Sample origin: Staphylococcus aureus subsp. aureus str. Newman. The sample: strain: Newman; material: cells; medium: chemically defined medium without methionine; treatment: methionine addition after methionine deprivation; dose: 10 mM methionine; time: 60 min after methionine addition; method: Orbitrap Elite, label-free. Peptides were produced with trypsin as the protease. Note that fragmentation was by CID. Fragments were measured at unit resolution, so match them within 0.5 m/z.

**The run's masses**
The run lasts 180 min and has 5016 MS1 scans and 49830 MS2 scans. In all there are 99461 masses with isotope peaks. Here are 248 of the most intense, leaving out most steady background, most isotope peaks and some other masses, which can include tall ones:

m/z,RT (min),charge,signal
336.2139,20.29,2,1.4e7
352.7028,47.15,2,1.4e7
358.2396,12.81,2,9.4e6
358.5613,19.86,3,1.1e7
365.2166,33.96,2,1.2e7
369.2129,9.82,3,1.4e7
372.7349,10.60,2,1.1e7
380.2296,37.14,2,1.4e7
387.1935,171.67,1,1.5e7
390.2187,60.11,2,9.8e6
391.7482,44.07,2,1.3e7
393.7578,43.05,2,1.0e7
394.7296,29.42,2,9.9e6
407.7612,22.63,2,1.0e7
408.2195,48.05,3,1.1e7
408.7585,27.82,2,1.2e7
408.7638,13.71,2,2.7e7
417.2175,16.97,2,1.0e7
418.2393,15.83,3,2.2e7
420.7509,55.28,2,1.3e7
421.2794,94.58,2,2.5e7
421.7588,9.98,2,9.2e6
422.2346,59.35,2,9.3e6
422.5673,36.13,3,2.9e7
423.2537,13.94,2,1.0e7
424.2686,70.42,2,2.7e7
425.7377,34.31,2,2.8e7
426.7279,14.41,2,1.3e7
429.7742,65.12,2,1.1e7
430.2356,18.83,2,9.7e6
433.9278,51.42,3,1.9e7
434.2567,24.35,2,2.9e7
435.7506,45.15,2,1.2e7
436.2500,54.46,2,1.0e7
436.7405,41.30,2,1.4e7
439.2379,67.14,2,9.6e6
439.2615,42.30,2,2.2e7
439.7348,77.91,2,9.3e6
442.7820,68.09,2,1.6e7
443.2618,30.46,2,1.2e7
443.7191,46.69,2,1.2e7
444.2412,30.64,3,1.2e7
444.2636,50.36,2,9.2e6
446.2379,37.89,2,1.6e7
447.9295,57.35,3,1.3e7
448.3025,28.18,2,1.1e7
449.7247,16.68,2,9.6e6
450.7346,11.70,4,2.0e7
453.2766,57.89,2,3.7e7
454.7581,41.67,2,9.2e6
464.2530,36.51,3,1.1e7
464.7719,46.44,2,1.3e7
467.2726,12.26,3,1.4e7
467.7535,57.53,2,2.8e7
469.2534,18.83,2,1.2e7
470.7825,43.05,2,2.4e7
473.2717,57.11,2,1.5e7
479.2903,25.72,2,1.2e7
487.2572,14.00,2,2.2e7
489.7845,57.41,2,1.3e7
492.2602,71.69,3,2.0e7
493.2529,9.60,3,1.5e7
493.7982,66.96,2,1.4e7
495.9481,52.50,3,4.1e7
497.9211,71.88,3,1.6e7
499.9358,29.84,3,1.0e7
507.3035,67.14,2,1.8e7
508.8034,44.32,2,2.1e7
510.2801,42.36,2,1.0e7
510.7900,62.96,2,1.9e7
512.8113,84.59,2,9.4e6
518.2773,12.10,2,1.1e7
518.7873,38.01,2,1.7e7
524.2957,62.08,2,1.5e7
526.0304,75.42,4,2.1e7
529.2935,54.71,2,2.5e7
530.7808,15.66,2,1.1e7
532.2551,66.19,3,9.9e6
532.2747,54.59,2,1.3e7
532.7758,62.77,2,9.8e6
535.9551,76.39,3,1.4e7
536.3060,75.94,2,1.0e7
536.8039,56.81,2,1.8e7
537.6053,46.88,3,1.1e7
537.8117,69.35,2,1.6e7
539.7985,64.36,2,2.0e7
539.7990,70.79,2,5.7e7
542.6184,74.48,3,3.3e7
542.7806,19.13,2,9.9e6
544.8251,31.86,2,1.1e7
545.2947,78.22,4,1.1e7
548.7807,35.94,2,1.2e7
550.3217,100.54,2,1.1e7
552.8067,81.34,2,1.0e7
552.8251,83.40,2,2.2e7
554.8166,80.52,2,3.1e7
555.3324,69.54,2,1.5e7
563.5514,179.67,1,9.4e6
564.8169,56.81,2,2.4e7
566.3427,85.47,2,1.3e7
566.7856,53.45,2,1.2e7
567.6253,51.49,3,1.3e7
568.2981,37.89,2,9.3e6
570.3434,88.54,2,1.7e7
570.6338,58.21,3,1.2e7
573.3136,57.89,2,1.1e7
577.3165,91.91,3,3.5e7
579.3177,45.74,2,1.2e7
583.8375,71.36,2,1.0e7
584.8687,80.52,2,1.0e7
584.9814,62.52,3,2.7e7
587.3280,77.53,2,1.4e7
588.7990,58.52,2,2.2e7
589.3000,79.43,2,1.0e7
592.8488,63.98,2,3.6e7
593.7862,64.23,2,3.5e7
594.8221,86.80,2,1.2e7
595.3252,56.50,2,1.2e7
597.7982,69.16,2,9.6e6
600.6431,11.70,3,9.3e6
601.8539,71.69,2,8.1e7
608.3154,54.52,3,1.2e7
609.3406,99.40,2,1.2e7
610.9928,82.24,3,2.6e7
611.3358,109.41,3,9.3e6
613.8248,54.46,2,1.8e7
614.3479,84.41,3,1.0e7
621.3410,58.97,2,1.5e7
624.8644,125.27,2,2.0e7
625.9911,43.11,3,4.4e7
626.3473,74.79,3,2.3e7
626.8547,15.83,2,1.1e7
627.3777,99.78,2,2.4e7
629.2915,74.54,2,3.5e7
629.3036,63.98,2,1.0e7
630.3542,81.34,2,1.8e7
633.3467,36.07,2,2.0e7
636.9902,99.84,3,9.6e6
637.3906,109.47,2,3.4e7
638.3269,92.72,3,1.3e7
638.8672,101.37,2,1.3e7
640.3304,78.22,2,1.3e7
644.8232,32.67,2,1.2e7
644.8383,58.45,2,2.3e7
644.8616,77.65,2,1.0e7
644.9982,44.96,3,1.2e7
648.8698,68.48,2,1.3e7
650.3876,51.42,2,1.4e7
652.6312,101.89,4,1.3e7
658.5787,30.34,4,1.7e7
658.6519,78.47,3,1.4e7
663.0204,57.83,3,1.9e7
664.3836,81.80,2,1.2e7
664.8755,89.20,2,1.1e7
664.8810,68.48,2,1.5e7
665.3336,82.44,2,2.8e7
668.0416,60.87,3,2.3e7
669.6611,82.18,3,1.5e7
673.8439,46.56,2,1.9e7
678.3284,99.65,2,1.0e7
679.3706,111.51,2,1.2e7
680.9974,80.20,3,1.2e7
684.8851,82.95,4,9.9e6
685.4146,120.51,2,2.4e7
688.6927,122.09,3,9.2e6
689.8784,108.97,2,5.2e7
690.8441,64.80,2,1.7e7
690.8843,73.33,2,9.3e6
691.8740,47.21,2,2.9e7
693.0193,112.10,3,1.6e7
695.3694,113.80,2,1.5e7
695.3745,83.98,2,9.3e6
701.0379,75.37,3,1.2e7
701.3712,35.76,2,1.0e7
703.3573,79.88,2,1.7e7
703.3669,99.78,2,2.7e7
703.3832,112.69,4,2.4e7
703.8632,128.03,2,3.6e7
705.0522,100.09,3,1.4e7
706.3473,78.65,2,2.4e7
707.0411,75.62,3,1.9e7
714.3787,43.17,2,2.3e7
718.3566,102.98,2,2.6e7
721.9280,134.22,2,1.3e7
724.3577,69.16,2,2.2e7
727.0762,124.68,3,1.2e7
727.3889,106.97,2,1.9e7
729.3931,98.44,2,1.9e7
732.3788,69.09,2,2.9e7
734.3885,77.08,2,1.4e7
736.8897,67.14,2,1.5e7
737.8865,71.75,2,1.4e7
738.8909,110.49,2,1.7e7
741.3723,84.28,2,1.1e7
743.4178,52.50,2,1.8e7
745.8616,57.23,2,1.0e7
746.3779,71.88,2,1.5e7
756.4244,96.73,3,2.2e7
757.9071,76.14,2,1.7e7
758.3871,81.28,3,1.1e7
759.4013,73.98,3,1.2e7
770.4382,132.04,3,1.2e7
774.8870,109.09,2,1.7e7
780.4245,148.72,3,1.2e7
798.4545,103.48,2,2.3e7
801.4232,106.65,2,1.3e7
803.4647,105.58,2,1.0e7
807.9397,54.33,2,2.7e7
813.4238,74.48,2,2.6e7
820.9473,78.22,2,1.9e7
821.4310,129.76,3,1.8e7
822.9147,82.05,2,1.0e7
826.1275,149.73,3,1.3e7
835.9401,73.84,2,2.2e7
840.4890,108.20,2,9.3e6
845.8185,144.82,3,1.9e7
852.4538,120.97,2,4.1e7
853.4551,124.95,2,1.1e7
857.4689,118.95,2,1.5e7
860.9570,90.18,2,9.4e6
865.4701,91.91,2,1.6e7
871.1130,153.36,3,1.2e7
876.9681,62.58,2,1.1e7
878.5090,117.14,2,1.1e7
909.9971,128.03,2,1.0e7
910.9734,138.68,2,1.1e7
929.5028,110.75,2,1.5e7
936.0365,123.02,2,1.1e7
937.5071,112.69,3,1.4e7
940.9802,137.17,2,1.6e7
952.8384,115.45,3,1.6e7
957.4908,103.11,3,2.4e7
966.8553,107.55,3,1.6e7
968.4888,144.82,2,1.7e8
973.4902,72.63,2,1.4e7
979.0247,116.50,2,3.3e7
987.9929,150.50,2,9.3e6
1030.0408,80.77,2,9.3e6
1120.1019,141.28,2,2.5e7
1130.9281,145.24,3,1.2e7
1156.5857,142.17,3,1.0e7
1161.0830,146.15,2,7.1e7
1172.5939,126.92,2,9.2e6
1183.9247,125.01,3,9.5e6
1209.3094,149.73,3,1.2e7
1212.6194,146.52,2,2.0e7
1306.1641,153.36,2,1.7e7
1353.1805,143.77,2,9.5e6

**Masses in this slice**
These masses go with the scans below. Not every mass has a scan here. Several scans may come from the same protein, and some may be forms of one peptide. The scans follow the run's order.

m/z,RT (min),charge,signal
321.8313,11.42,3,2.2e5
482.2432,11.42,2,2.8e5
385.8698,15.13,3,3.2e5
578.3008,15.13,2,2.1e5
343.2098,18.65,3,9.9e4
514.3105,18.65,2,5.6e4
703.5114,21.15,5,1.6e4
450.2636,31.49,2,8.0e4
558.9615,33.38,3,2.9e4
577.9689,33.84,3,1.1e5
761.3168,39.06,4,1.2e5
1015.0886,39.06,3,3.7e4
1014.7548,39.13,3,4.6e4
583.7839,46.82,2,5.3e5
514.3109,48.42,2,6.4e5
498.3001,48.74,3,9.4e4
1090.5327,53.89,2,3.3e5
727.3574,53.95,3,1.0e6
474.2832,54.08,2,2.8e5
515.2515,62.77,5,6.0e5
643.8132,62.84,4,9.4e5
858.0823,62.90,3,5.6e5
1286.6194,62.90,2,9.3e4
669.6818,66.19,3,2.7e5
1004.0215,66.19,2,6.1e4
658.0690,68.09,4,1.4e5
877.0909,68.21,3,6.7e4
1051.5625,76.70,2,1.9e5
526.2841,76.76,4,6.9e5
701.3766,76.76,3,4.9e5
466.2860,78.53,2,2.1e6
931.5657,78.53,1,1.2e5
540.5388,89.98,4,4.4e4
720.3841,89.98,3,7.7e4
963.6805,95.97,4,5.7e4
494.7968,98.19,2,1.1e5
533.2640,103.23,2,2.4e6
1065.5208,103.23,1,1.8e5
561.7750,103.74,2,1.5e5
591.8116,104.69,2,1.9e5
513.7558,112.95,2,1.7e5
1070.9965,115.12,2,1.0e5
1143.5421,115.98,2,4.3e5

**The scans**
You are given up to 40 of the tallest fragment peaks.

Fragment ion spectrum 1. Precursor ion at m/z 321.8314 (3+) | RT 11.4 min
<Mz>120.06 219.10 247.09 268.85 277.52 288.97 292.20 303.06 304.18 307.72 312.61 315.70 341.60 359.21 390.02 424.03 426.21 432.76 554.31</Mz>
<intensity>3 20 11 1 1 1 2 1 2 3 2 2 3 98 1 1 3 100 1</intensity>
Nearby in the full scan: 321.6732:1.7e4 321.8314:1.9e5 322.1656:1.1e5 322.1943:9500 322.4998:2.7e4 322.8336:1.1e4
Possible peptides:
1. VFYQHNR - 99%
Source protein: DNA-directed RNA polymerase subunit epsilon (rpoY, Q931U1)
Assignments: {"y6++": 432.76, "y5++": 359.21, "a2": 219.10, "b2": 247.09, "y3": 426.21, "immonium F": 120.06}

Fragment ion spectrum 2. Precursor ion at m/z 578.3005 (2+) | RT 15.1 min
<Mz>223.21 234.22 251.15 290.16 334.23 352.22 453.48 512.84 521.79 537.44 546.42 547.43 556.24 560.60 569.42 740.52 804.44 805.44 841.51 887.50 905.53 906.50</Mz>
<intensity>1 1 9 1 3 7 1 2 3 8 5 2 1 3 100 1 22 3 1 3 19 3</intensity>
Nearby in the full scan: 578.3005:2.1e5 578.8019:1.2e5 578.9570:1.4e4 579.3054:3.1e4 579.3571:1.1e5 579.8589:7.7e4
Possible peptides:
1. IHTPSQM[Oxidation]GIR - 90%
Source protein: Cell division protein FtsA (ftsA, P63764)
Assignments: {"parent-H2O++": 569.42, "y7": 804.44, "y8": 905.53, "b2": 251.15, "b3": 352.22, "y7 13C": 805.44, "y8 13C": 906.50, "y9++": 521.79, "b3-H2O": 334.23, "y8-H2O": 887.50, "y9-H2O++": 512.84, "a2": 223.21}

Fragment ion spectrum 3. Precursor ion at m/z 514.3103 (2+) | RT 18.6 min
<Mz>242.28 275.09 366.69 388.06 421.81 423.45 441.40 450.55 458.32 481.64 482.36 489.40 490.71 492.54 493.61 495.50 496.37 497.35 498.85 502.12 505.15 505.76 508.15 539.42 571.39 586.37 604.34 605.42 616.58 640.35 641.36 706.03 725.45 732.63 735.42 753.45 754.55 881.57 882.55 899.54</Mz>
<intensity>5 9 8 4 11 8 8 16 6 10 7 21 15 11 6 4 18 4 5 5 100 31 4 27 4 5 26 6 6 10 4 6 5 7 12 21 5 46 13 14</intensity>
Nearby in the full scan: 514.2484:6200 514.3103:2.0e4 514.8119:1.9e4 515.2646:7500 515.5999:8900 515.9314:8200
Possible peptides:
1. [Gln->pyro-Glu]-QAIKDTIKK - 99%
Source protein: Cell division protein FtsA (ftsA, P63764)
Assignments: {"parent-H2O++": 505.15, "b8": 881.57, "b5": 539.42, "y5": 604.34, "y4": 489.40, "b7": 753.45, "y8-NH3": 899.54, "b8 13C": 882.55, "b7-H2O": 735.42, "b6": 640.35, "y7++": 423.45, "y6++": 366.69, "y6": 732.63, "y5 13C": 605.42, "y5-H2O": 586.37, "b7 13C": 754.55, "a7": 725.45, "b6 13C": 641.36}

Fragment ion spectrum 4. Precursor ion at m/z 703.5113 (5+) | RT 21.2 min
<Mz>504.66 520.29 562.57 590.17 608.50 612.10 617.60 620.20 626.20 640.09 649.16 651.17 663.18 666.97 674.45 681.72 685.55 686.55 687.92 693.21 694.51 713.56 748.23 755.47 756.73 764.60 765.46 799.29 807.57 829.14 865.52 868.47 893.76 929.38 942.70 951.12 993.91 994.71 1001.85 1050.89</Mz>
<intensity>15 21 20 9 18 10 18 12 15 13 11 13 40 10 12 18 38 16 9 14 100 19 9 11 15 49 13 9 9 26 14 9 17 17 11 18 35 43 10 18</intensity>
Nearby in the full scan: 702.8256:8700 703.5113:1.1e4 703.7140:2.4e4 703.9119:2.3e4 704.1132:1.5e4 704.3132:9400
Possible peptides:
1. TNKKDTHENEVESTDEEIYQSEDNHQEHK - 90%
Source protein: Cell division protein FtsA (ftsA, P63764)
Assignments: {"y12++": 764.60, "b17+++": 663.18, "b17++": 993.91, "b12++": 713.56, "y15++": 951.12, "y14++": 893.76, "b16++": 929.38, "b14++": 807.57}

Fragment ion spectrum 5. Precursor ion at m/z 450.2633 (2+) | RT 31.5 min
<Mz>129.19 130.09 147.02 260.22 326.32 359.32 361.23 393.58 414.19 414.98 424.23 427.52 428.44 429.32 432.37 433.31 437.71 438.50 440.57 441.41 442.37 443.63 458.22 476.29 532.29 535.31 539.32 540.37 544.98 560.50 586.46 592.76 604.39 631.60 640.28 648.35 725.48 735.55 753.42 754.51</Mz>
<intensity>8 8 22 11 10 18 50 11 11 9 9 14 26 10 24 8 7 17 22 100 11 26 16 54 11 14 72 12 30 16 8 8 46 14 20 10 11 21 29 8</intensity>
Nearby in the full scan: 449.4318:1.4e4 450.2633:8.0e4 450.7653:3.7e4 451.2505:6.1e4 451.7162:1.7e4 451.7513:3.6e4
Relative to scan 3, the neutral mass is about 128.09 Da lighter. Shared peaks include that scan's b5, b6 and b7. Shifted by that mass, divided by the ion's charge: that scan's y4 to 361.23 (y3 here), y5 to 476.29 (y4 here), y6 to 604.39 (y5 here), y7++ to 359.32 (y6++ here).
Possible peptides:
1. [Gln->pyro-Glu]-QAIKDTIK - 99%
Source protein: Cell division protein FtsA (ftsA, P63764)
Assignments: {"parent-H2O++": 441.41, "b5": 539.32, "y4": 476.29, "y3": 361.23, "y5": 604.39, "b7": 753.42, "y1": 147.02, "b6": 640.28, "y6++": 359.32, "y4-H2O": 458.22, "b5 13C": 540.37, "y2": 260.22, "b4": 424.23, "y1-NH3": 130.09, "b7 13C": 754.51, "y1-H2O": 129.19}

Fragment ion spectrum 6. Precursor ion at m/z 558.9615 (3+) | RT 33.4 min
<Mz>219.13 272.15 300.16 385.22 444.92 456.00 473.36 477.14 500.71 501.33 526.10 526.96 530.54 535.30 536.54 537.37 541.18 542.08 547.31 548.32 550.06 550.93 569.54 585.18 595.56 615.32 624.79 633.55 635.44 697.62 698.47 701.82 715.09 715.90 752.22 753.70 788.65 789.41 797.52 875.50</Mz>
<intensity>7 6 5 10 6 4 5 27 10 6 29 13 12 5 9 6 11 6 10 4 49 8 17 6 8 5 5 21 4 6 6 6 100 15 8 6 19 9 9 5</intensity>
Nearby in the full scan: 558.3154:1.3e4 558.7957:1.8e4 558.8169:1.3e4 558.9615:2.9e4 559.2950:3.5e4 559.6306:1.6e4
Possible peptides:
1. VFYQHNRDEVIVR - 99%
Source protein: DNA-directed RNA polymerase subunit epsilon (rpoY, Q931U1)
Assignments: {"y11++": 715.09, "y12+++": 526.10, "y11+++": 477.14, "y10++": 633.55, "y12++": 788.65, "y9++": 569.54, "b8++": 530.54, "y8++": 500.71, "b9++": 595.56, "a2": 219.13, "b7++": 473.36, "y5": 615.32}

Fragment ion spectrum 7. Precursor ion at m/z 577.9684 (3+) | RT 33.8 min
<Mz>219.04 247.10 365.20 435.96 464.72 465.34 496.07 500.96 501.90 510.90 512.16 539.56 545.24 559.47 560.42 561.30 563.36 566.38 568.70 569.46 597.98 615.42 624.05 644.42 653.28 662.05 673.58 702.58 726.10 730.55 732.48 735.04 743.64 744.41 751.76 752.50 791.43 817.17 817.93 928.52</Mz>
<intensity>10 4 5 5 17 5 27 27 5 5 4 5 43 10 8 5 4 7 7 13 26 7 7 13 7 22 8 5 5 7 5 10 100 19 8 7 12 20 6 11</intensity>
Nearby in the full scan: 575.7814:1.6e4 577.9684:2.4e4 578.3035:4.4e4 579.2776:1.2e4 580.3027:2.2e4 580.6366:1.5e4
Against scan 6, this peptide measures about 57.02 Da heavier. The peaks in common include that scan's y5 and y8++. Shifted by that mass, divided by the ion's charge: that scan's b8++ to 559.47, b9++ to 624.05, y9++ to 597.98, y10++ to 662.05, y11++ to 743.64.
Possible peptides:
1. VFYQH[Carbamidomethyl]NRDEVIVR - 70%
Source protein: DNA-directed RNA polymerase subunit epsilon (rpoY, Q931U1), if the peptide is right
Assignments: {"y11++": 743.64, "y12+++": 545.24, "y11+++": 496.07, "y8++": 500.96, "y9++": 597.98, "y10++": 662.05, "y12++": 817.17, "a2": 219.04, "b8++": 559.47, "b10++": 673.58, "b9++": 624.05, "y5": 615.42, "y6": 730.55, "b5": 732.48, "b2": 247.10}

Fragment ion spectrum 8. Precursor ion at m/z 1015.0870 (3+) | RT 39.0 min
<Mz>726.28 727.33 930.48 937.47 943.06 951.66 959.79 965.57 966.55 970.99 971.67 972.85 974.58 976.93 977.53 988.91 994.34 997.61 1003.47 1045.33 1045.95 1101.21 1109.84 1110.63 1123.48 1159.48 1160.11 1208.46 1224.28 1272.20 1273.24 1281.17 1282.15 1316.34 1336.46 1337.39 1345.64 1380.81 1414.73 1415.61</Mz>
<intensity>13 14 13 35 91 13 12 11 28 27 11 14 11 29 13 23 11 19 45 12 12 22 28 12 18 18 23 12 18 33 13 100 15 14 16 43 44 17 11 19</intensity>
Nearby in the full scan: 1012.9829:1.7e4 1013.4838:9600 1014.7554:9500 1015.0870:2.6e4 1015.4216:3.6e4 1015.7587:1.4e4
Possible peptides:
1. DTHENEVESTDEEIYQ[Deamidated]SEDNHQEHK - 55%
2. DTHENEVESTDEEIYQSEDN[Deamidated]HQEHK - 15%
3. DTHENEVESTDEEIYQSEDNHQ[Deamidated]EHK - 10%
The peaks do not settle the modification site.
Source protein: Cell division protein FtsA (ftsA, P63764), if the peptide is right
Assignments (first sequence): {"y21++": 1281.17, "y22++": 1345.64, "y21-H2O++": 1272.20, "y24+++": 976.93, "b24+++": 966.55, "y18++": 1109.84, "y11": 1415.61, "y19++": 1159.48, "y20++": 1224.28, "y9": 1123.48, "b23++": 1380.81, "b22++": 1316.34, "b6": 726.28, "y15++": 951.66, "y17++": 1045.33}

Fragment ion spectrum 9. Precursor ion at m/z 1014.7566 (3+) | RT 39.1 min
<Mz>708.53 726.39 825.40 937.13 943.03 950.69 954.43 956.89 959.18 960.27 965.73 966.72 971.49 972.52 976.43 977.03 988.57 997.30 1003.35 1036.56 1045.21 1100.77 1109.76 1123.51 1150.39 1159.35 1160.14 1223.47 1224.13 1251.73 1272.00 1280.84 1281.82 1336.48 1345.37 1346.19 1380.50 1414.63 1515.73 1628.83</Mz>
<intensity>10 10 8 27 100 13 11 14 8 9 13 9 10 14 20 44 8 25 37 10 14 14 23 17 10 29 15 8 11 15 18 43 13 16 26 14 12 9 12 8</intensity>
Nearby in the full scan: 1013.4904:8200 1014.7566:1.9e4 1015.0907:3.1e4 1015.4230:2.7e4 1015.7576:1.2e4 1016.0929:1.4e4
Possible peptides:
1. DTHENEVESTDEEIYQSEDNHQEHK - 99%
Source protein: Cell division protein FtsA (ftsA, P63764)
Assignments: {"y23+++": 943.03, "y21++": 1280.84, "y19++": 1159.35, "y22++": 1345.37, "y18++": 1109.76, "y9": 1123.51, "y10 or b21++": 1251.73, "y18-H2O++": 1100.77, "y17++": 1045.21, "b23++": 1380.50, "b13": 1515.73, "b8": 954.43, "y8": 1036.56, "b6": 726.39, "y11": 1414.63, "b7": 825.40, "y20++": 1223.47, "b14": 1628.83}

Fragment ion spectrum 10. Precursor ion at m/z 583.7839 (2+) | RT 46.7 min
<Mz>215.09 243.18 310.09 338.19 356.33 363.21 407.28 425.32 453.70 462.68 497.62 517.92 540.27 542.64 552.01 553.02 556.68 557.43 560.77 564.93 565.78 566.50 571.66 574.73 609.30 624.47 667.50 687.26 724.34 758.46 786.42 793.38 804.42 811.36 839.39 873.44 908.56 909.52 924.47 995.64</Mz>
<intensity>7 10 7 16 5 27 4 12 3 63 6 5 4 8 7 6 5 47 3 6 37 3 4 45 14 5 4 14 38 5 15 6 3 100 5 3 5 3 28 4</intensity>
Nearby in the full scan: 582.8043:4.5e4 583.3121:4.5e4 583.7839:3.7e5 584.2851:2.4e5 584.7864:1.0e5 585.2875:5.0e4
Possible peptides:
1. ELLSDM[Oxidation]VSEK - 99%
Source protein: Cell division protein FtsA (ftsA, P63764)
Assignments: {"y7": 811.36, "y8++": 462.68, "parent-H2O++": 574.73, "y6": 724.34, "y8": 924.47, "y3": 363.21, "b3-H2O": 338.19, "b7-H2O": 786.42, "y5": 609.30, "b6-H2O": 687.26, "b4-H2O": 425.32, "b2": 243.18, "a2": 215.09, "y7-H2O": 793.38, "b3": 356.33, "b5-H2O": 540.27, "b8-H2O": 873.44, "b7": 804.42}

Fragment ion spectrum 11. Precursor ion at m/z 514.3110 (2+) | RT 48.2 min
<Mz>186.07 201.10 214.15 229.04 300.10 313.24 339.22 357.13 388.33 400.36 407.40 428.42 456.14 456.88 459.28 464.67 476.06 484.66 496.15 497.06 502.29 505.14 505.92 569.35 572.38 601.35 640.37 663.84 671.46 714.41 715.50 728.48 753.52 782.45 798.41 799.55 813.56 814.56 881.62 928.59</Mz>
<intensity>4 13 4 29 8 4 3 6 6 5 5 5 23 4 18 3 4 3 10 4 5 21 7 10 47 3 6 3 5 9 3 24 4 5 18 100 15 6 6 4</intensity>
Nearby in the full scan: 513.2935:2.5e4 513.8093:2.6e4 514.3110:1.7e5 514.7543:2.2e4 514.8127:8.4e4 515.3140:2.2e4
Possible peptides:
1. VEAGVIAIQK - 99%
Source protein: Cell division protein FtsA (ftsA, P63764)
Assignments: {"y8": 799.55, "y5": 572.38, "b2": 229.04, "y7": 728.48, "b5": 456.14, "parent-H2O++": 505.14, "y4": 459.28, "a2": 201.10, "b6": 569.35, "b3": 300.10, "b7": 640.37, "b9": 881.62, "y3": 388.33, "b4": 357.13, "y6": 671.46, "y8-NH3": 782.45, "y8++": 400.36, "b8": 753.52, "y9": 928.59, "b4-H2O": 339.22}

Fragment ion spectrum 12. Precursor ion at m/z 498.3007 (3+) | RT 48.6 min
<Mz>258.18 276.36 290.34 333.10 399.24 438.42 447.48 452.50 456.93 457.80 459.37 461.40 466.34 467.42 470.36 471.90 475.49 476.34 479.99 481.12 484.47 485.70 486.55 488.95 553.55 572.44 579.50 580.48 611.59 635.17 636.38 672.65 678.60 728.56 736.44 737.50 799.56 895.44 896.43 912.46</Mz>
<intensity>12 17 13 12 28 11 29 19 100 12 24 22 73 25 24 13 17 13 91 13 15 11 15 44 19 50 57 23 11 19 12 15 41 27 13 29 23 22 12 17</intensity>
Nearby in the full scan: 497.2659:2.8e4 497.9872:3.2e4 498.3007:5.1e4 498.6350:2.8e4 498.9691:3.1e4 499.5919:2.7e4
Compared with scan 11, the neutral mass is about 465.27 Da heavier. Shared peaks include that scan's y4, y5, y7 and y8.
Possible peptides:
1. HSLKVEAGVIAIQK - 99%
Source protein: Cell division protein FtsA (ftsA, P63764)
Assignments: {"b4": 466.34, "y5": 572.44, "y13++": 678.60, "y7": 728.56, "b4 13C": 467.42, "y4": 459.37, "y8": 799.56, "b9++": 461.40, "b11++": 553.55, "y12++": 635.17, "b9-H2O++": 452.50, "y2-NH3": 258.18}

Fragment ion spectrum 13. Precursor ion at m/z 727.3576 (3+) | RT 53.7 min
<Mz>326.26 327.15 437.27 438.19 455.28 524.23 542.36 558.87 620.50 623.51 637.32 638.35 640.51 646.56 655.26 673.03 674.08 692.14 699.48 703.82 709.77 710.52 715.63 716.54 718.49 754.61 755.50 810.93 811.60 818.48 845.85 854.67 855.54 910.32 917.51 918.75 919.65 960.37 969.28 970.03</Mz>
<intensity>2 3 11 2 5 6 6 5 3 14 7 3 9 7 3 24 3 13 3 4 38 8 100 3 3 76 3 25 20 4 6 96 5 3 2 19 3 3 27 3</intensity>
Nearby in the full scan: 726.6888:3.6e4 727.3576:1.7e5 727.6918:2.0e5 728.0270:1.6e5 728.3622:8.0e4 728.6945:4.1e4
Possible peptides:
1. ENTQSLYVEAQTEEQVRR - 90%
Source protein: DNA-directed RNA polymerase subunit epsilon (rpoY, Q931U1)
Assignments: {"y14++": 854.67, "y12++": 754.61, "y16++": 969.28, "y13++": 810.93, "y11++": 673.03, "y15++": 918.75, "y10++ or b11-H2O++": 623.51, "y16-H2O+++": 640.51, "y9++": 558.87, "b4-H2O": 455.28, "b6-H2O": 655.26, "b3-H2O": 327.15}

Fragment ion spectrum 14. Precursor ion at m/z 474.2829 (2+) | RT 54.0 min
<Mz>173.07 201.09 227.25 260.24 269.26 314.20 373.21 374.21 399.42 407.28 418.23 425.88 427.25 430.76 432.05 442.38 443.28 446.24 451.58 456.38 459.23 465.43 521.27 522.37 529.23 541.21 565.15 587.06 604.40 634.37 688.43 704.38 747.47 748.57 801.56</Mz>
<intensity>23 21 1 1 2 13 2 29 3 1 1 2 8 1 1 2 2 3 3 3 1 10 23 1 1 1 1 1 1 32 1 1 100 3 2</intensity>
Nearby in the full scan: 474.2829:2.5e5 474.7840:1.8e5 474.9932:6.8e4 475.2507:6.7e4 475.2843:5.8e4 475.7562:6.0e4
Possible peptides:
1. SILINM[Oxidation]IK - 99%
Source protein: Cell division protein FtsA (ftsA, P63764)
Assignments: {"y6": 747.47, "y5": 634.37, "y6++": 374.21, "a2": 173.07, "y4": 521.27, "b2": 201.09, "b3": 314.20, "parent-H2O++": 465.43, "b4": 427.25, "y6 13C": 748.57, "a4": 399.42, "y4 13C": 522.37}

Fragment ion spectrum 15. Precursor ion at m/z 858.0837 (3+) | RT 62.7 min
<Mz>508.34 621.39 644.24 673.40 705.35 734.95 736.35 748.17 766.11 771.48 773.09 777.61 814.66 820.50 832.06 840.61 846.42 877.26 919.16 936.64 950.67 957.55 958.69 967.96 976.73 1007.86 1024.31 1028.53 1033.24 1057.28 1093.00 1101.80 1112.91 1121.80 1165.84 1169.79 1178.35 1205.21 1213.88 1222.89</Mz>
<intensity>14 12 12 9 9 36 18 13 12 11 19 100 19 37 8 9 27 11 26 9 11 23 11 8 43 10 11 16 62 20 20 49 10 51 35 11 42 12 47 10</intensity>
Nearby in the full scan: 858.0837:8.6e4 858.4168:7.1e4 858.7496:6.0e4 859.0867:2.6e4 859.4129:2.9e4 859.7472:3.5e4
Possible peptides:
1. LEGAHLDYEKENSEHFNVEIAK - 99%
Source protein: DNA-directed RNA polymerase subunit epsilon (rpoY, Q931U1)
Assignments: {"y20+++": 777.61, "y17++": 1033.24, "b19++": 1121.80, "y18++": 1101.80, "b21++": 1213.88, "y16++": 976.73, "b20++": 1178.35, "y7": 820.50, "y18+++ or b13-H2O++": 734.95, "y20++": 1165.84, "y15++": 919.16, "y8": 957.55, "b18++": 1057.28, "y13++": 773.09, "b7": 736.35, "b9": 1028.53, "b5": 508.34, "b6": 621.39, "y11++": 644.24, "b16++": 950.67, "y8 13C": 958.69, "b15++": 877.26, "y6": 673.40, "b18+++": 705.35}

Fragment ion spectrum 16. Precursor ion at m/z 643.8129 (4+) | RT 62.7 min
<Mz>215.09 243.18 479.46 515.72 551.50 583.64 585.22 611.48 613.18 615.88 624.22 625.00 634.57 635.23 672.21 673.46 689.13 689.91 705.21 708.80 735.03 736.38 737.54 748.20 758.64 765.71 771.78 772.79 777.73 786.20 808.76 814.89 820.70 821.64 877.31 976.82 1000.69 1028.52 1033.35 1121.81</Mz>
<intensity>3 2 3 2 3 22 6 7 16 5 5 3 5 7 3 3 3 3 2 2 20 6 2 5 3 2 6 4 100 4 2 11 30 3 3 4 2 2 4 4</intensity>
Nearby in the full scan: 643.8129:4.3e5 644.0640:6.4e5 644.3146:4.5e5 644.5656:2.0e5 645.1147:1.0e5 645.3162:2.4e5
The same neutral mass as scan 15, at another charge and at about the same time. The peaks in common include that scan's b7, b9, b19++, y6, y17++ and y20+++.
Possible peptides:
1. LEGAHLDYEKENSEHFNVEIAK - 99%
Source protein: DNA-directed RNA polymerase subunit epsilon (rpoY, Q931U1)
Assignments: {"y20+++": 777.73, "y7 or y21+++": 820.70, "b13-H2O++ or y18+++": 735.03, "y15+++": 613.18, "b7": 736.38, "b19++": 1121.81, "y17++": 1033.35, "y8++": 479.46, "y6": 673.46, "y12++": 708.80, "b9": 1028.52, "b7 13C": 737.54, "b2": 243.18}

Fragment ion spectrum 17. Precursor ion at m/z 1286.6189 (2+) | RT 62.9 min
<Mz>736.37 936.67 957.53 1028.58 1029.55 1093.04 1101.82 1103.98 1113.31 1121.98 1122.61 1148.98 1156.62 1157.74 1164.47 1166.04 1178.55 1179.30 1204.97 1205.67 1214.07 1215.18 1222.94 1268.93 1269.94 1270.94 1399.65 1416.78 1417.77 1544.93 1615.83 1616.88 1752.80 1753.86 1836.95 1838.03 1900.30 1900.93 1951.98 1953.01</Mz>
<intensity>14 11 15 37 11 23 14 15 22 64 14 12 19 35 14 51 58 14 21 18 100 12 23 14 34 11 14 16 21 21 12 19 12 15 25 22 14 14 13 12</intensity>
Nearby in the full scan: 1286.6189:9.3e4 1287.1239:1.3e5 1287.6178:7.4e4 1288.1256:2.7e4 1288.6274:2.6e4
The same neutral mass as scan 16, at another charge and at about the same time. The peaks in common include scan 16's b7, b9 and b19++.
Possible peptides:
1. LEGAHLDYEKENSEHFNVEIAK - 99%
Source protein: DNA-directed RNA polymerase subunit epsilon (rpoY, Q931U1)
Assignments: {"b19++": 1121.98, "y20++": 1166.04, "b9": 1028.58, "y15": 1836.95, "y15 13C": 1838.03, "y13": 1544.93, "b10": 1156.62, "y12": 1416.78, "b15 13C": 1753.86, "y8": 957.53, "b12": 1399.65, "y18++": 1101.82, "b7": 736.37, "y16": 1951.98, "y16 13C": 1953.01, "b15": 1752.80, "b14": 1615.83, "b9 13C": 1029.55}

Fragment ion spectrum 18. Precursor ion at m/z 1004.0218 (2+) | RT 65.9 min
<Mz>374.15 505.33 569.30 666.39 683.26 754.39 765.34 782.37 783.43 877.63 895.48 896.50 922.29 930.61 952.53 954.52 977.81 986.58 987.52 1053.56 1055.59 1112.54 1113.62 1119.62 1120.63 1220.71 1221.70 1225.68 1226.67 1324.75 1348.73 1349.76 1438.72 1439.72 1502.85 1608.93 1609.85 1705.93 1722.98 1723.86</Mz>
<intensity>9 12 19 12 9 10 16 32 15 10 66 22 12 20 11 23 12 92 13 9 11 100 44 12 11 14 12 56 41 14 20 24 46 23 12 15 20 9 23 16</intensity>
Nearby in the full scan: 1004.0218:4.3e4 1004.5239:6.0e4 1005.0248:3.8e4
Possible peptides:
1. FHNGINVIGTGQTYTSGIK - 99%
Source protein: Cell division protein FtsA (ftsA, P63764)
Assignments: {"y11": 1112.54, "b8": 895.48, "y12": 1225.68, "y14": 1438.72, "y11 13C": 1113.62, "y12 13C": 1226.67, "b7": 782.37, "y9": 954.52, "y17": 1722.98, "y14 13C": 1439.72, "b8 13C": 896.50, "y18++": 930.61, "b5": 569.30, "y17 13C": 1723.86, "b7-NH3": 765.34, "y16": 1608.93, "b7 13C": 783.43, "b12-H2O": 1220.71, "y13": 1324.75, "y5": 505.33, "b12-H2O 13C": 1221.70, "b14": 1502.85, "b6-NH3": 666.39, "b9": 952.53, "y10": 1055.59, "a7": 754.39, "b8-H2O": 877.63, "y17-NH3": 1705.93, "b6": 683.26, "b10": 1053.56}

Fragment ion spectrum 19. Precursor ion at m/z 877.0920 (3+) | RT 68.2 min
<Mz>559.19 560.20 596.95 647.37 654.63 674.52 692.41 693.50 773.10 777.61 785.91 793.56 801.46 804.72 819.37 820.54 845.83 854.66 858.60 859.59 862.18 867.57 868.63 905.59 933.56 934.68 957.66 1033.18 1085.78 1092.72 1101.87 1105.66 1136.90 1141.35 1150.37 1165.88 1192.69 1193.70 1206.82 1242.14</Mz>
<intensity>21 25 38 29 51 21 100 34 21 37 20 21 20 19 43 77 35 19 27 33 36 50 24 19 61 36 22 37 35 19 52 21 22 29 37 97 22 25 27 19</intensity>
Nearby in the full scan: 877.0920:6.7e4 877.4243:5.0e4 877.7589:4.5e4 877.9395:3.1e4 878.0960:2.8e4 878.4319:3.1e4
Against scan 15, this peptide measures about 57.02 Da heavier. Recurring here: that scan's y7, y8, y13++, y17++, y18++, y20++ and y20+++. Moved by the same mass, divided by the ion's charge: that scan's b7 to 793.56, b15++ to 905.59, b18++ to 1085.78, b19++ to 1150.37, b20++ to 1206.82.
Possible peptides:
1. [Carbamidomethyl]-LEGAHLDYEKENSEHFNVEIAK - 50%
2. LE[Carbamidomethyl]GAHLDYEKENSEHFNVEIAK - 10%
3. LEGAH[Carbamidomethyl]LDYEKENSEHFNVEIAK - 5%
The peaks do not settle the modification site.
Source protein: DNA-directed RNA polymerase subunit epsilon (rpoY, Q931U1), if the peptide is right
Assignments (first sequence): {"y20++": 1165.88, "y7": 820.54, "y18++": 1101.87, "y17++": 1033.18, "b19++": 1150.37, "y20+++": 777.61, "b18++": 1085.78, "b20++": 1206.82, "y8": 957.66, "y19++": 1136.90, "b7": 793.56, "y13++": 773.10, "y5": 559.19, "b15++": 905.59, "y18-H2O++": 1092.72, "b21++": 1242.14}

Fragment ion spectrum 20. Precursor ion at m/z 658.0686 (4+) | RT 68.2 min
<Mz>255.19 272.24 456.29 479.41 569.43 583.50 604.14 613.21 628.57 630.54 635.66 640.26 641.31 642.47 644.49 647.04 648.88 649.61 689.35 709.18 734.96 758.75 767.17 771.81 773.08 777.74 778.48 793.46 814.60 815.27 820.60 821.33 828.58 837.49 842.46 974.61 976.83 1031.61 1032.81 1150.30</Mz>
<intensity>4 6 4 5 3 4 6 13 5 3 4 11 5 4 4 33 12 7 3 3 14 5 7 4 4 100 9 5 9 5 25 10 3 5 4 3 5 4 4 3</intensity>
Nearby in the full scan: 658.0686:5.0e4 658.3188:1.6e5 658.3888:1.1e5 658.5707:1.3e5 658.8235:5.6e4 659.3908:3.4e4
Relative to scan 15, the neutral mass is about 57.02 Da heavier. Shared peaks include scan 15's y11++ and y20+++. Moved by the same mass, divided by the ion's charge: that scan's b7 to 793.46, b19++ to 1150.30.
Possible peptides:
1. [Carbamidomethyl]-LEGAHLDYEKENSEHFNVEIAK - 50%
2. LEGAH[Carbamidomethyl]LDYEKENSEHFNVEIAK - 15%
The peaks do not settle the modification site.
Source protein: DNA-directed RNA polymerase subunit epsilon (rpoY, Q931U1), if the peptide is right
Assignments (first sequence): {"y20+++": 777.74, "b16-H2O+++": 647.04, "y7 or y21+++": 820.60, "y18+++": 734.96, "y15+++": 613.21, "y21-H2O+++": 814.60, "a2": 272.24, "b7": 793.46, "y11++": 644.49, "y12++": 709.18, "b19++": 1150.30}

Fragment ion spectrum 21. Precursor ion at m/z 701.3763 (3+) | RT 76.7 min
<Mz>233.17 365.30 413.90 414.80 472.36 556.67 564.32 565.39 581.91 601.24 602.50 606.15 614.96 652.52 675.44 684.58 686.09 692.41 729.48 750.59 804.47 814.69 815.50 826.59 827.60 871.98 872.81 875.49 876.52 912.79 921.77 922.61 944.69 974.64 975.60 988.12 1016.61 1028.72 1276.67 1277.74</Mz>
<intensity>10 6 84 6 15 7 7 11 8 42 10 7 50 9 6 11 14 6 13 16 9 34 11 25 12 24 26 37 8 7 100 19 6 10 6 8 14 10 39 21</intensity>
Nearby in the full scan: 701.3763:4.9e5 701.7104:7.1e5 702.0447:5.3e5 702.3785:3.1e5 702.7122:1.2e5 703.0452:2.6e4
Possible peptides:
1. FIVDKENEVSDPKELIAR - 99%
Source protein: Cell division protein FtsA (ftsA, P63764)
Assignments: {"y16++": 921.77, "y7++ or y11-H2O+++": 413.90, "y16+++": 614.96, "y5": 601.24, "b11": 1276.67, "y14++": 814.69, "b15++": 872.81, "y7": 826.59, "y15++": 871.98, "b11 13C": 1277.74, "y13++": 750.59, "y4": 472.36, "y12++": 686.09, "y6": 729.48, "y7 13C": 827.60, "a2": 233.17, "y9": 1028.72, "y17+++": 652.52, "y10++": 564.32, "y6++": 365.30}

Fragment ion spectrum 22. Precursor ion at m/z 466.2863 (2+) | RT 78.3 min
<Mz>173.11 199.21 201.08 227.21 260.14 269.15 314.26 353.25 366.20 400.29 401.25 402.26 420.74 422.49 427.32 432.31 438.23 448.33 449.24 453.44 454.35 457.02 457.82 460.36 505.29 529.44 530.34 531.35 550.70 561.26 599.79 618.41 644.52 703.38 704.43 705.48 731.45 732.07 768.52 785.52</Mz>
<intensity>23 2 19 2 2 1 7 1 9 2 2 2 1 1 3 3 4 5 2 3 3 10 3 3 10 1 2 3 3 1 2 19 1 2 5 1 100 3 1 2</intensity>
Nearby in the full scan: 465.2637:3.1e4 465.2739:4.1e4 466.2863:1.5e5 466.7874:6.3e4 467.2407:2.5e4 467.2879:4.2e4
Relative to scan 14, this peptide measures about 15.99 Da lighter. Shared peaks include scan 14's b2, b3 and b4. Moved by the same mass, divided by the ion's charge: scan 14's y4 to 505.29, y5 to 618.41, y6 to 731.45, y6++ to 366.20.
Possible peptides:
1. SILINMIK - 99%
Source protein: Cell division protein FtsA (ftsA, P63764)
Assignments: {"y6": 731.45, "a2": 173.11, "b2": 201.08, "y5": 618.41, "parent-H2O++": 457.02, "y4": 505.29, "y6++": 366.20, "b3": 314.26, "b4": 427.32, "b7": 785.52}

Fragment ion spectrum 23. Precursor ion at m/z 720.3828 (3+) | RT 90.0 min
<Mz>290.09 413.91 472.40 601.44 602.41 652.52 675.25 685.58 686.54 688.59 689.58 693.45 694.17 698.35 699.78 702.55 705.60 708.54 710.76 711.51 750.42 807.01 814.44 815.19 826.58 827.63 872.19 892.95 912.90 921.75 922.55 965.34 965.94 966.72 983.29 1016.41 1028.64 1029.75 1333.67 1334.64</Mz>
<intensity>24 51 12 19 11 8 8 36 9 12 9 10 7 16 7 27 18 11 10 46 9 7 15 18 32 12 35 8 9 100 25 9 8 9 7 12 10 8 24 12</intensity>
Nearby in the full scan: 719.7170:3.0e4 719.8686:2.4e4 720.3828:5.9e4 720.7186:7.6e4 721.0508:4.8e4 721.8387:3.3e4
Against scan 21, the neutral mass is about 57.02 Da heavier. Recurring here: that scan's y5, y7, y9, y13++, y14++, y15++, y16++ and y17+++. Moved by the same mass: scan 21's b11 to 1333.67.
Possible peptides:
1. [Carbamidomethyl]-FIVDKENEVSDPKELIAR - 65%
Source protein: Cell division protein FtsA (ftsA, P63764), if the peptide is right
Assignments: {"y16++": 921.75, "y7++ or y11-H2O+++": 413.91, "y6-H2O": 711.51, "y12++": 685.58, "y15++": 872.19, "y7": 826.58, "b11": 1333.67, "y5": 601.44, "y14++": 814.44, "y7 13C": 827.63, "b11 13C": 1334.64, "y4": 472.40, "y9": 1028.64, "y13++": 750.42, "y17+++": 652.52, "y9 13C": 1029.75}

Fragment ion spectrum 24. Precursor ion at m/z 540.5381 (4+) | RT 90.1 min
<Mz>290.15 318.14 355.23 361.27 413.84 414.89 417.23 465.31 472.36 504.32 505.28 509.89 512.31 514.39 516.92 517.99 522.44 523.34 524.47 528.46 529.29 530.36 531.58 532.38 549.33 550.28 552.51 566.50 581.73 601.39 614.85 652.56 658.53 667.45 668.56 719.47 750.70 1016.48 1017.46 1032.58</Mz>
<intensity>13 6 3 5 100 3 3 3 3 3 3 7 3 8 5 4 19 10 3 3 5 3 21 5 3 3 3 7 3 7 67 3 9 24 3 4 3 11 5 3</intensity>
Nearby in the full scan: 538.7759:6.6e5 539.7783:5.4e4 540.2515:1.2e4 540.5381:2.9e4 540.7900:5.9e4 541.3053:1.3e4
Against scan 21, this peptide measures about 57.02 Da heavier. Recurring here: scan 21's y4, y5, y13++ and y16+++.
Possible peptides:
1. [Carbamidomethyl]-FIVDKENEVSDPKELIAR - 85%
Source protein: Cell division protein FtsA (ftsA, P63764)
Assignments: {"y7++ or y11-H2O+++": 413.84, "y16+++": 614.85, "b11++": 667.45, "a2": 290.15, "b11-H2O++": 658.53, "b4-H2O or b13-H2O+++": 514.39, "b9++": 566.50, "y5": 601.39, "b2": 318.14, "b8++": 516.92, "y13++": 750.70, "b3": 417.23, "y4": 472.36, "b8": 1032.58}

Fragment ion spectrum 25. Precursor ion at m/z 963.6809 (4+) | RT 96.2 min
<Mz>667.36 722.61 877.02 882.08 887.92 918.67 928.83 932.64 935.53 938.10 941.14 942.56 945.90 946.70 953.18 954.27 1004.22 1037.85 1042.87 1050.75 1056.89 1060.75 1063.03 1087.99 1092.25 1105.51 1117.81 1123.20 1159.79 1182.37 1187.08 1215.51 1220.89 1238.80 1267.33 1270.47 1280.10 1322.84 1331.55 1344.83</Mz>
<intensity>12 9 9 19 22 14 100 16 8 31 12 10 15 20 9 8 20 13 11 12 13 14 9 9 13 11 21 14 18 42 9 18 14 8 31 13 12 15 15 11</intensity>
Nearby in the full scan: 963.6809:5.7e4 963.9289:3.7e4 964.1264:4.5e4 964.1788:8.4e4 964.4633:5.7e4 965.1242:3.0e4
Possible peptides:
1. HQYGHAFYDSASDQDIFTVEQVDSDETVQYTQK - 90%
Source protein: Cell division protein FtsA (ftsA, P63764)
Assignments: {"b30+++": 1159.79, "b16++": 918.67, "b21++": 1220.89, "y19++ or y29+++": 1123.20, "b19++": 1092.25, "b22++": 1270.47, "y5": 667.36, "b18++": 1042.87, "y20++": 1187.08, "y16++": 935.53}

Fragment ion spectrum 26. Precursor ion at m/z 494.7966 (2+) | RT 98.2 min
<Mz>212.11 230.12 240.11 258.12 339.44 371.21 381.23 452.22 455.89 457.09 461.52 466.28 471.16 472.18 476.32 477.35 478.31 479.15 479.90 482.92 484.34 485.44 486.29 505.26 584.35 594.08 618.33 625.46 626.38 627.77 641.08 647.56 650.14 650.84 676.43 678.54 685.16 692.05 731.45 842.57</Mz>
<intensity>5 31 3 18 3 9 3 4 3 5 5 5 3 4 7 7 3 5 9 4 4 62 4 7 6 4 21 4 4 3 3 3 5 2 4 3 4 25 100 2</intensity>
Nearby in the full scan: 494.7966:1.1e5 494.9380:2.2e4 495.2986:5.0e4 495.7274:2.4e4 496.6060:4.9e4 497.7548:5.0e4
Compared with scan 22, this peptide measures about 57.02 Da heavier. The peaks in common include scan 22's y4, y5 and y6. Moved by the same mass: scan 22's b2 to 258.12, b3 to 371.21, b4 to 484.34, b7 to 842.57.
Possible peptides:
1. [Carbamidomethyl]-SILINMIK - 60%
Source protein: Cell division protein FtsA (ftsA, P63764), if the peptide is right
Assignments: {"y6": 731.45, "parent-H2O++": 485.44, "a2": 230.12, "y5": 618.33, "b2": 258.12, "b3": 371.21, "y4": 505.26, "b4-H2O": 466.28, "b4": 484.34, "b2-H2O": 240.11, "b7": 842.57}

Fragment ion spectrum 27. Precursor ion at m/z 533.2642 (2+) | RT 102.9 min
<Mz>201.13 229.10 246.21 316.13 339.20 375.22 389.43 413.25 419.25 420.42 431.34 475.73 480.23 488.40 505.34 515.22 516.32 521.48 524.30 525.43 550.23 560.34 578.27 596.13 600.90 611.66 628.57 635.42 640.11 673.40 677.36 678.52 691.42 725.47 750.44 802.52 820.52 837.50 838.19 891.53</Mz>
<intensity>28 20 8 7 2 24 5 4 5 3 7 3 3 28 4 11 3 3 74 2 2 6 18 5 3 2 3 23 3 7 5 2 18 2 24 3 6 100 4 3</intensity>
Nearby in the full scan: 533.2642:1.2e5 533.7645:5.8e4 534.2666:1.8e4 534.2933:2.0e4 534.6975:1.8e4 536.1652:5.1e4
Possible peptides:
1. DLSDFIEAR - 99%
Source protein: Cell division protein FtsA (ftsA, P63764)
Assignments: {"y7": 837.50, "parent-H2O++": 524.30, "y4": 488.40, "a2": 201.13, "y6": 750.44, "y3": 375.22, "y5": 635.42, "b2": 229.10, "b5": 578.27, "b6": 691.42, "y2": 246.21, "b3": 316.13, "b4": 431.34, "b6-H2O": 673.40, "b5-H2O": 560.34, "y7++": 419.25, "b4-H2O": 413.25, "b8": 891.53, "b7-H2O": 802.52}

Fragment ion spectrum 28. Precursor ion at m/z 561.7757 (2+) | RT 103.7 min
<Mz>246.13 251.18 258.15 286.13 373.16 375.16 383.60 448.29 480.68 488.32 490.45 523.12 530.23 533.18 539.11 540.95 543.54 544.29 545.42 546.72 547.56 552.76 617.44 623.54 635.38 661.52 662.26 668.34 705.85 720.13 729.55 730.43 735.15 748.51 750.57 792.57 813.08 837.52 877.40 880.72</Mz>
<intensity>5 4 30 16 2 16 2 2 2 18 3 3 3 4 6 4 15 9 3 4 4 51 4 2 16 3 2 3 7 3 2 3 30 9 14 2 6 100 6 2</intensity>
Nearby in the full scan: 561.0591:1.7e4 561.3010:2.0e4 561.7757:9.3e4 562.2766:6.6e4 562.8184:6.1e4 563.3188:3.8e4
Compared with scan 27, this peptide measures about 57.02 Da heavier. Recurring here: scan 27's y2, y3, y6 and y7. Shifted by that mass: that scan's b2 to 286.13, b3 to 373.16, b6 to 748.51.
Possible peptides:
1. [Carbamidomethyl]-DLSDFIEAR - 60%
2. D[Carbamidomethyl]LSDFIEAR - 10%
The peaks do not settle the modification site.
Source protein: Cell division protein FtsA (ftsA, P63764), if the peptide is right
Assignments (first sequence): {"y7": 837.52, "parent-H2O++": 552.76, "a2": 258.15, "y4 or b4": 488.32, "y3": 375.16, "b2": 286.13, "y5 or b5": 635.38, "y6": 750.57, "b6": 748.51, "b7": 877.40, "y2": 246.13, "b6-H2O": 730.43, "b3": 373.16}

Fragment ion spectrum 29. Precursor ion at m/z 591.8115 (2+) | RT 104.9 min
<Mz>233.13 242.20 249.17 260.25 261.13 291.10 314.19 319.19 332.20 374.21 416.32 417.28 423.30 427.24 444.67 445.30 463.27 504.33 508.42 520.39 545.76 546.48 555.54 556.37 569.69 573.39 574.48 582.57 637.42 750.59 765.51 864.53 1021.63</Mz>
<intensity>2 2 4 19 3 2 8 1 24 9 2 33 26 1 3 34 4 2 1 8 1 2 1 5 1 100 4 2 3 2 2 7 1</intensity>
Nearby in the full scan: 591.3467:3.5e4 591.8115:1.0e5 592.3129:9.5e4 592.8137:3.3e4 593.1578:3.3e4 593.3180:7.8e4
Possible peptides:
1. [Carbamidomethyl]-NFNIEFITK - 35%
Source protein: DNA-directed RNA polymerase subunit epsilon (rpoY, Q931U1), if the peptide is right
Assignments: {"y7": 864.53, "y5": 637.42, "y6": 750.59}

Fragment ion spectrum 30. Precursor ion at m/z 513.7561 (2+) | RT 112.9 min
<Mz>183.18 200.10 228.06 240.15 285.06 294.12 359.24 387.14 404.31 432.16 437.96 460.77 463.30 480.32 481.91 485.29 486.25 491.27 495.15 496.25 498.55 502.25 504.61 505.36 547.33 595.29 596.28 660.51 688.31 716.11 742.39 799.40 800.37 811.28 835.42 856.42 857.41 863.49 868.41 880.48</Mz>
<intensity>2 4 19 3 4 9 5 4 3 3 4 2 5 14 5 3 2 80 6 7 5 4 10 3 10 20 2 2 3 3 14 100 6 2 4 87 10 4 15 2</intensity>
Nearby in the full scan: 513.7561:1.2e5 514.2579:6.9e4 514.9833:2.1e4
Possible peptides:
1. [Carbamidomethyl]-LGGFDWFK - 75%
Source protein: Cell division protein FtsA (ftsA, P63764), if the peptide is right
Assignments: {"y6": 799.40, "y7": 856.42, "y4": 595.29, "b2": 228.06, "y3": 480.32, "y5": 742.39, "b5": 547.33, "y7 13C": 857.41, "parent-H2O++": 504.61, "y2": 294.12, "y6 13C": 800.37, "y3-NH3": 463.30, "a2": 200.10, "b3": 285.06, "a4": 404.31, "b4": 432.16, "b7": 880.48, "y4 13C": 596.28}

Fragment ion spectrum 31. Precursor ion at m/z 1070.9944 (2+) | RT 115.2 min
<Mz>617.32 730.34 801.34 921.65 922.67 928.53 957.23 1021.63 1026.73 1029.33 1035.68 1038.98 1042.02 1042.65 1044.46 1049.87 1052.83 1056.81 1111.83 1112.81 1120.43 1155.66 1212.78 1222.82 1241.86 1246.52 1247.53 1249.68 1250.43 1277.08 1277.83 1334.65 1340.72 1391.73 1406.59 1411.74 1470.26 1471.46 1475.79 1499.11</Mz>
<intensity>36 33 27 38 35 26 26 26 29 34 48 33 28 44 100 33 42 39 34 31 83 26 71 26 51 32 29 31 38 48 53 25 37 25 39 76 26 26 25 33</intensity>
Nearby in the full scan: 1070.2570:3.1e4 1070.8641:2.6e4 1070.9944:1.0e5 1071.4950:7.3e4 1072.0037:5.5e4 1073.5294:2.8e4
Possible peptides:
1. [Carbamidomethyl]-DITDDIAQGLNTSYETAEK - 30%
Source protein: Cell division protein FtsA (ftsA, P63764), if the peptide is right
Assignments: {"y13": 1411.74, "y11": 1212.78, "y9": 1042.65, "y12": 1340.72, "b5": 617.32, "b6": 730.34, "b7": 801.34, "y10": 1155.66, "y8": 928.53}

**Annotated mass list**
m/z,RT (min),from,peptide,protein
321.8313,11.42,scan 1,VFYQHNR,rpoY
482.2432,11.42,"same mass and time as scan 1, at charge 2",VFYQHNR,rpoY
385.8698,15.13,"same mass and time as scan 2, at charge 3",IHTPSQM[Oxidation]GIR,ftsA
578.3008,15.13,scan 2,IHTPSQM[Oxidation]GIR,ftsA
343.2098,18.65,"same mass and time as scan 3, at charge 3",[Gln->pyro-Glu]-QAIKDTIKK,ftsA
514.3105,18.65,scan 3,[Gln->pyro-Glu]-QAIKDTIKK,ftsA
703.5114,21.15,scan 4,TNKKDTHENEVESTDEEIYQSEDNHQEHK,ftsA
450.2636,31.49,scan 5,[Gln->pyro-Glu]-QAIKDTIK,ftsA
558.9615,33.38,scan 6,VFYQHNRDEVIVR,rpoY
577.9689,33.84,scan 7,VFYQH[Carbamidomethyl]NRDEVIVR (uncertain),"rpoY, if the peptide is right"
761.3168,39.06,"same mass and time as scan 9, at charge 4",DTHENEVESTDEEIYQSEDNHQEHK,ftsA
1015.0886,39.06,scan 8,DTHENEVESTDEEIYQ[Deamidated]SEDNHQEHK (uncertain),"ftsA, if the peptide is right"
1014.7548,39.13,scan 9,DTHENEVESTDEEIYQSEDNHQEHK,ftsA
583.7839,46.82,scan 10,ELLSDM[Oxidation]VSEK,ftsA
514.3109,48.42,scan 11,VEAGVIAIQK,ftsA
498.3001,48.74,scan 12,HSLKVEAGVIAIQK,ftsA
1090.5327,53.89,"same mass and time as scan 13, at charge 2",ENTQSLYVEAQTEEQVRR,rpoY
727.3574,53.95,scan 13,ENTQSLYVEAQTEEQVRR,rpoY
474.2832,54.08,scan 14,SILINM[Oxidation]IK,ftsA
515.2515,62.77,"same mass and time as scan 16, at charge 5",LEGAHLDYEKENSEHFNVEIAK,rpoY
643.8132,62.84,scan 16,LEGAHLDYEKENSEHFNVEIAK,rpoY
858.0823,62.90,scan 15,LEGAHLDYEKENSEHFNVEIAK,rpoY
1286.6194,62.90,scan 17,LEGAHLDYEKENSEHFNVEIAK,rpoY
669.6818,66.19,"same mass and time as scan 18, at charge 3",FHNGINVIGTGQTYTSGIK,ftsA
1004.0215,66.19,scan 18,FHNGINVIGTGQTYTSGIK,ftsA
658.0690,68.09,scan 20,[Carbamidomethyl]-LEGAHLDYEKENSEHFNVEIAK (uncertain),"rpoY, if the peptide is right"
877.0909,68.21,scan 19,[Carbamidomethyl]-LEGAHLDYEKENSEHFNVEIAK (uncertain),"rpoY, if the peptide is right"
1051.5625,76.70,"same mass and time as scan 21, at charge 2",FIVDKENEVSDPKELIAR,ftsA
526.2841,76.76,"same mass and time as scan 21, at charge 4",FIVDKENEVSDPKELIAR,ftsA
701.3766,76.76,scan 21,FIVDKENEVSDPKELIAR,ftsA
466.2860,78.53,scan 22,SILINMIK,ftsA
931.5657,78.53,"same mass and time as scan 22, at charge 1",SILINMIK,ftsA
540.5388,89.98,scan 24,[Carbamidomethyl]-FIVDKENEVSDPKELIAR,ftsA
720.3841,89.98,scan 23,[Carbamidomethyl]-FIVDKENEVSDPKELIAR (uncertain),"ftsA, if the peptide is right"
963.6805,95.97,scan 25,HQYGHAFYDSASDQDIFTVEQVDSDETVQYTQK,ftsA
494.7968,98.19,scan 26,[Carbamidomethyl]-SILINMIK (uncertain),"ftsA, if the peptide is right"
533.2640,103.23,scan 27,DLSDFIEAR,ftsA
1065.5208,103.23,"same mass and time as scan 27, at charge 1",DLSDFIEAR,ftsA
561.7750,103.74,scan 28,[Carbamidomethyl]-DLSDFIEAR (uncertain),"ftsA, if the peptide is right"
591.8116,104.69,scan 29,[Carbamidomethyl]-NFNIEFITK (only a guess),"rpoY, if the peptide is right"
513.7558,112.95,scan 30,[Carbamidomethyl]-LGGFDWFK (uncertain),"ftsA, if the peptide is right"
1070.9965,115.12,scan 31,[Carbamidomethyl]-DITDDIAQGLNTSYETAEK (only a guess),"ftsA, if the peptide is right"
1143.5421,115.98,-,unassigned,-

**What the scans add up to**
- Scans 1, 6, 13, 15, 16 and 17: 4 peptides of DNA-directed RNA polymerase subunit epsilon (rpoY, Q931U1). These scans cover residues 6-36 and 51-72 of its 72 residues. Scans 7, 19, 20 and 29 may belong here too.
- Scans 2, 3, 4, 5, 9, 10, 11, 12, 14, 18, 21, 22, 24, 25 and 27: 13 peptides of Cell division protein FtsA (ftsA, P63764). These scans cover residues 24-42, 54-62, 131-170, 255-296, 334-343, 346-355 and 415-443 of its 470 residues. Scans 8, 23, 26, 28, 30 and 31 may belong here too.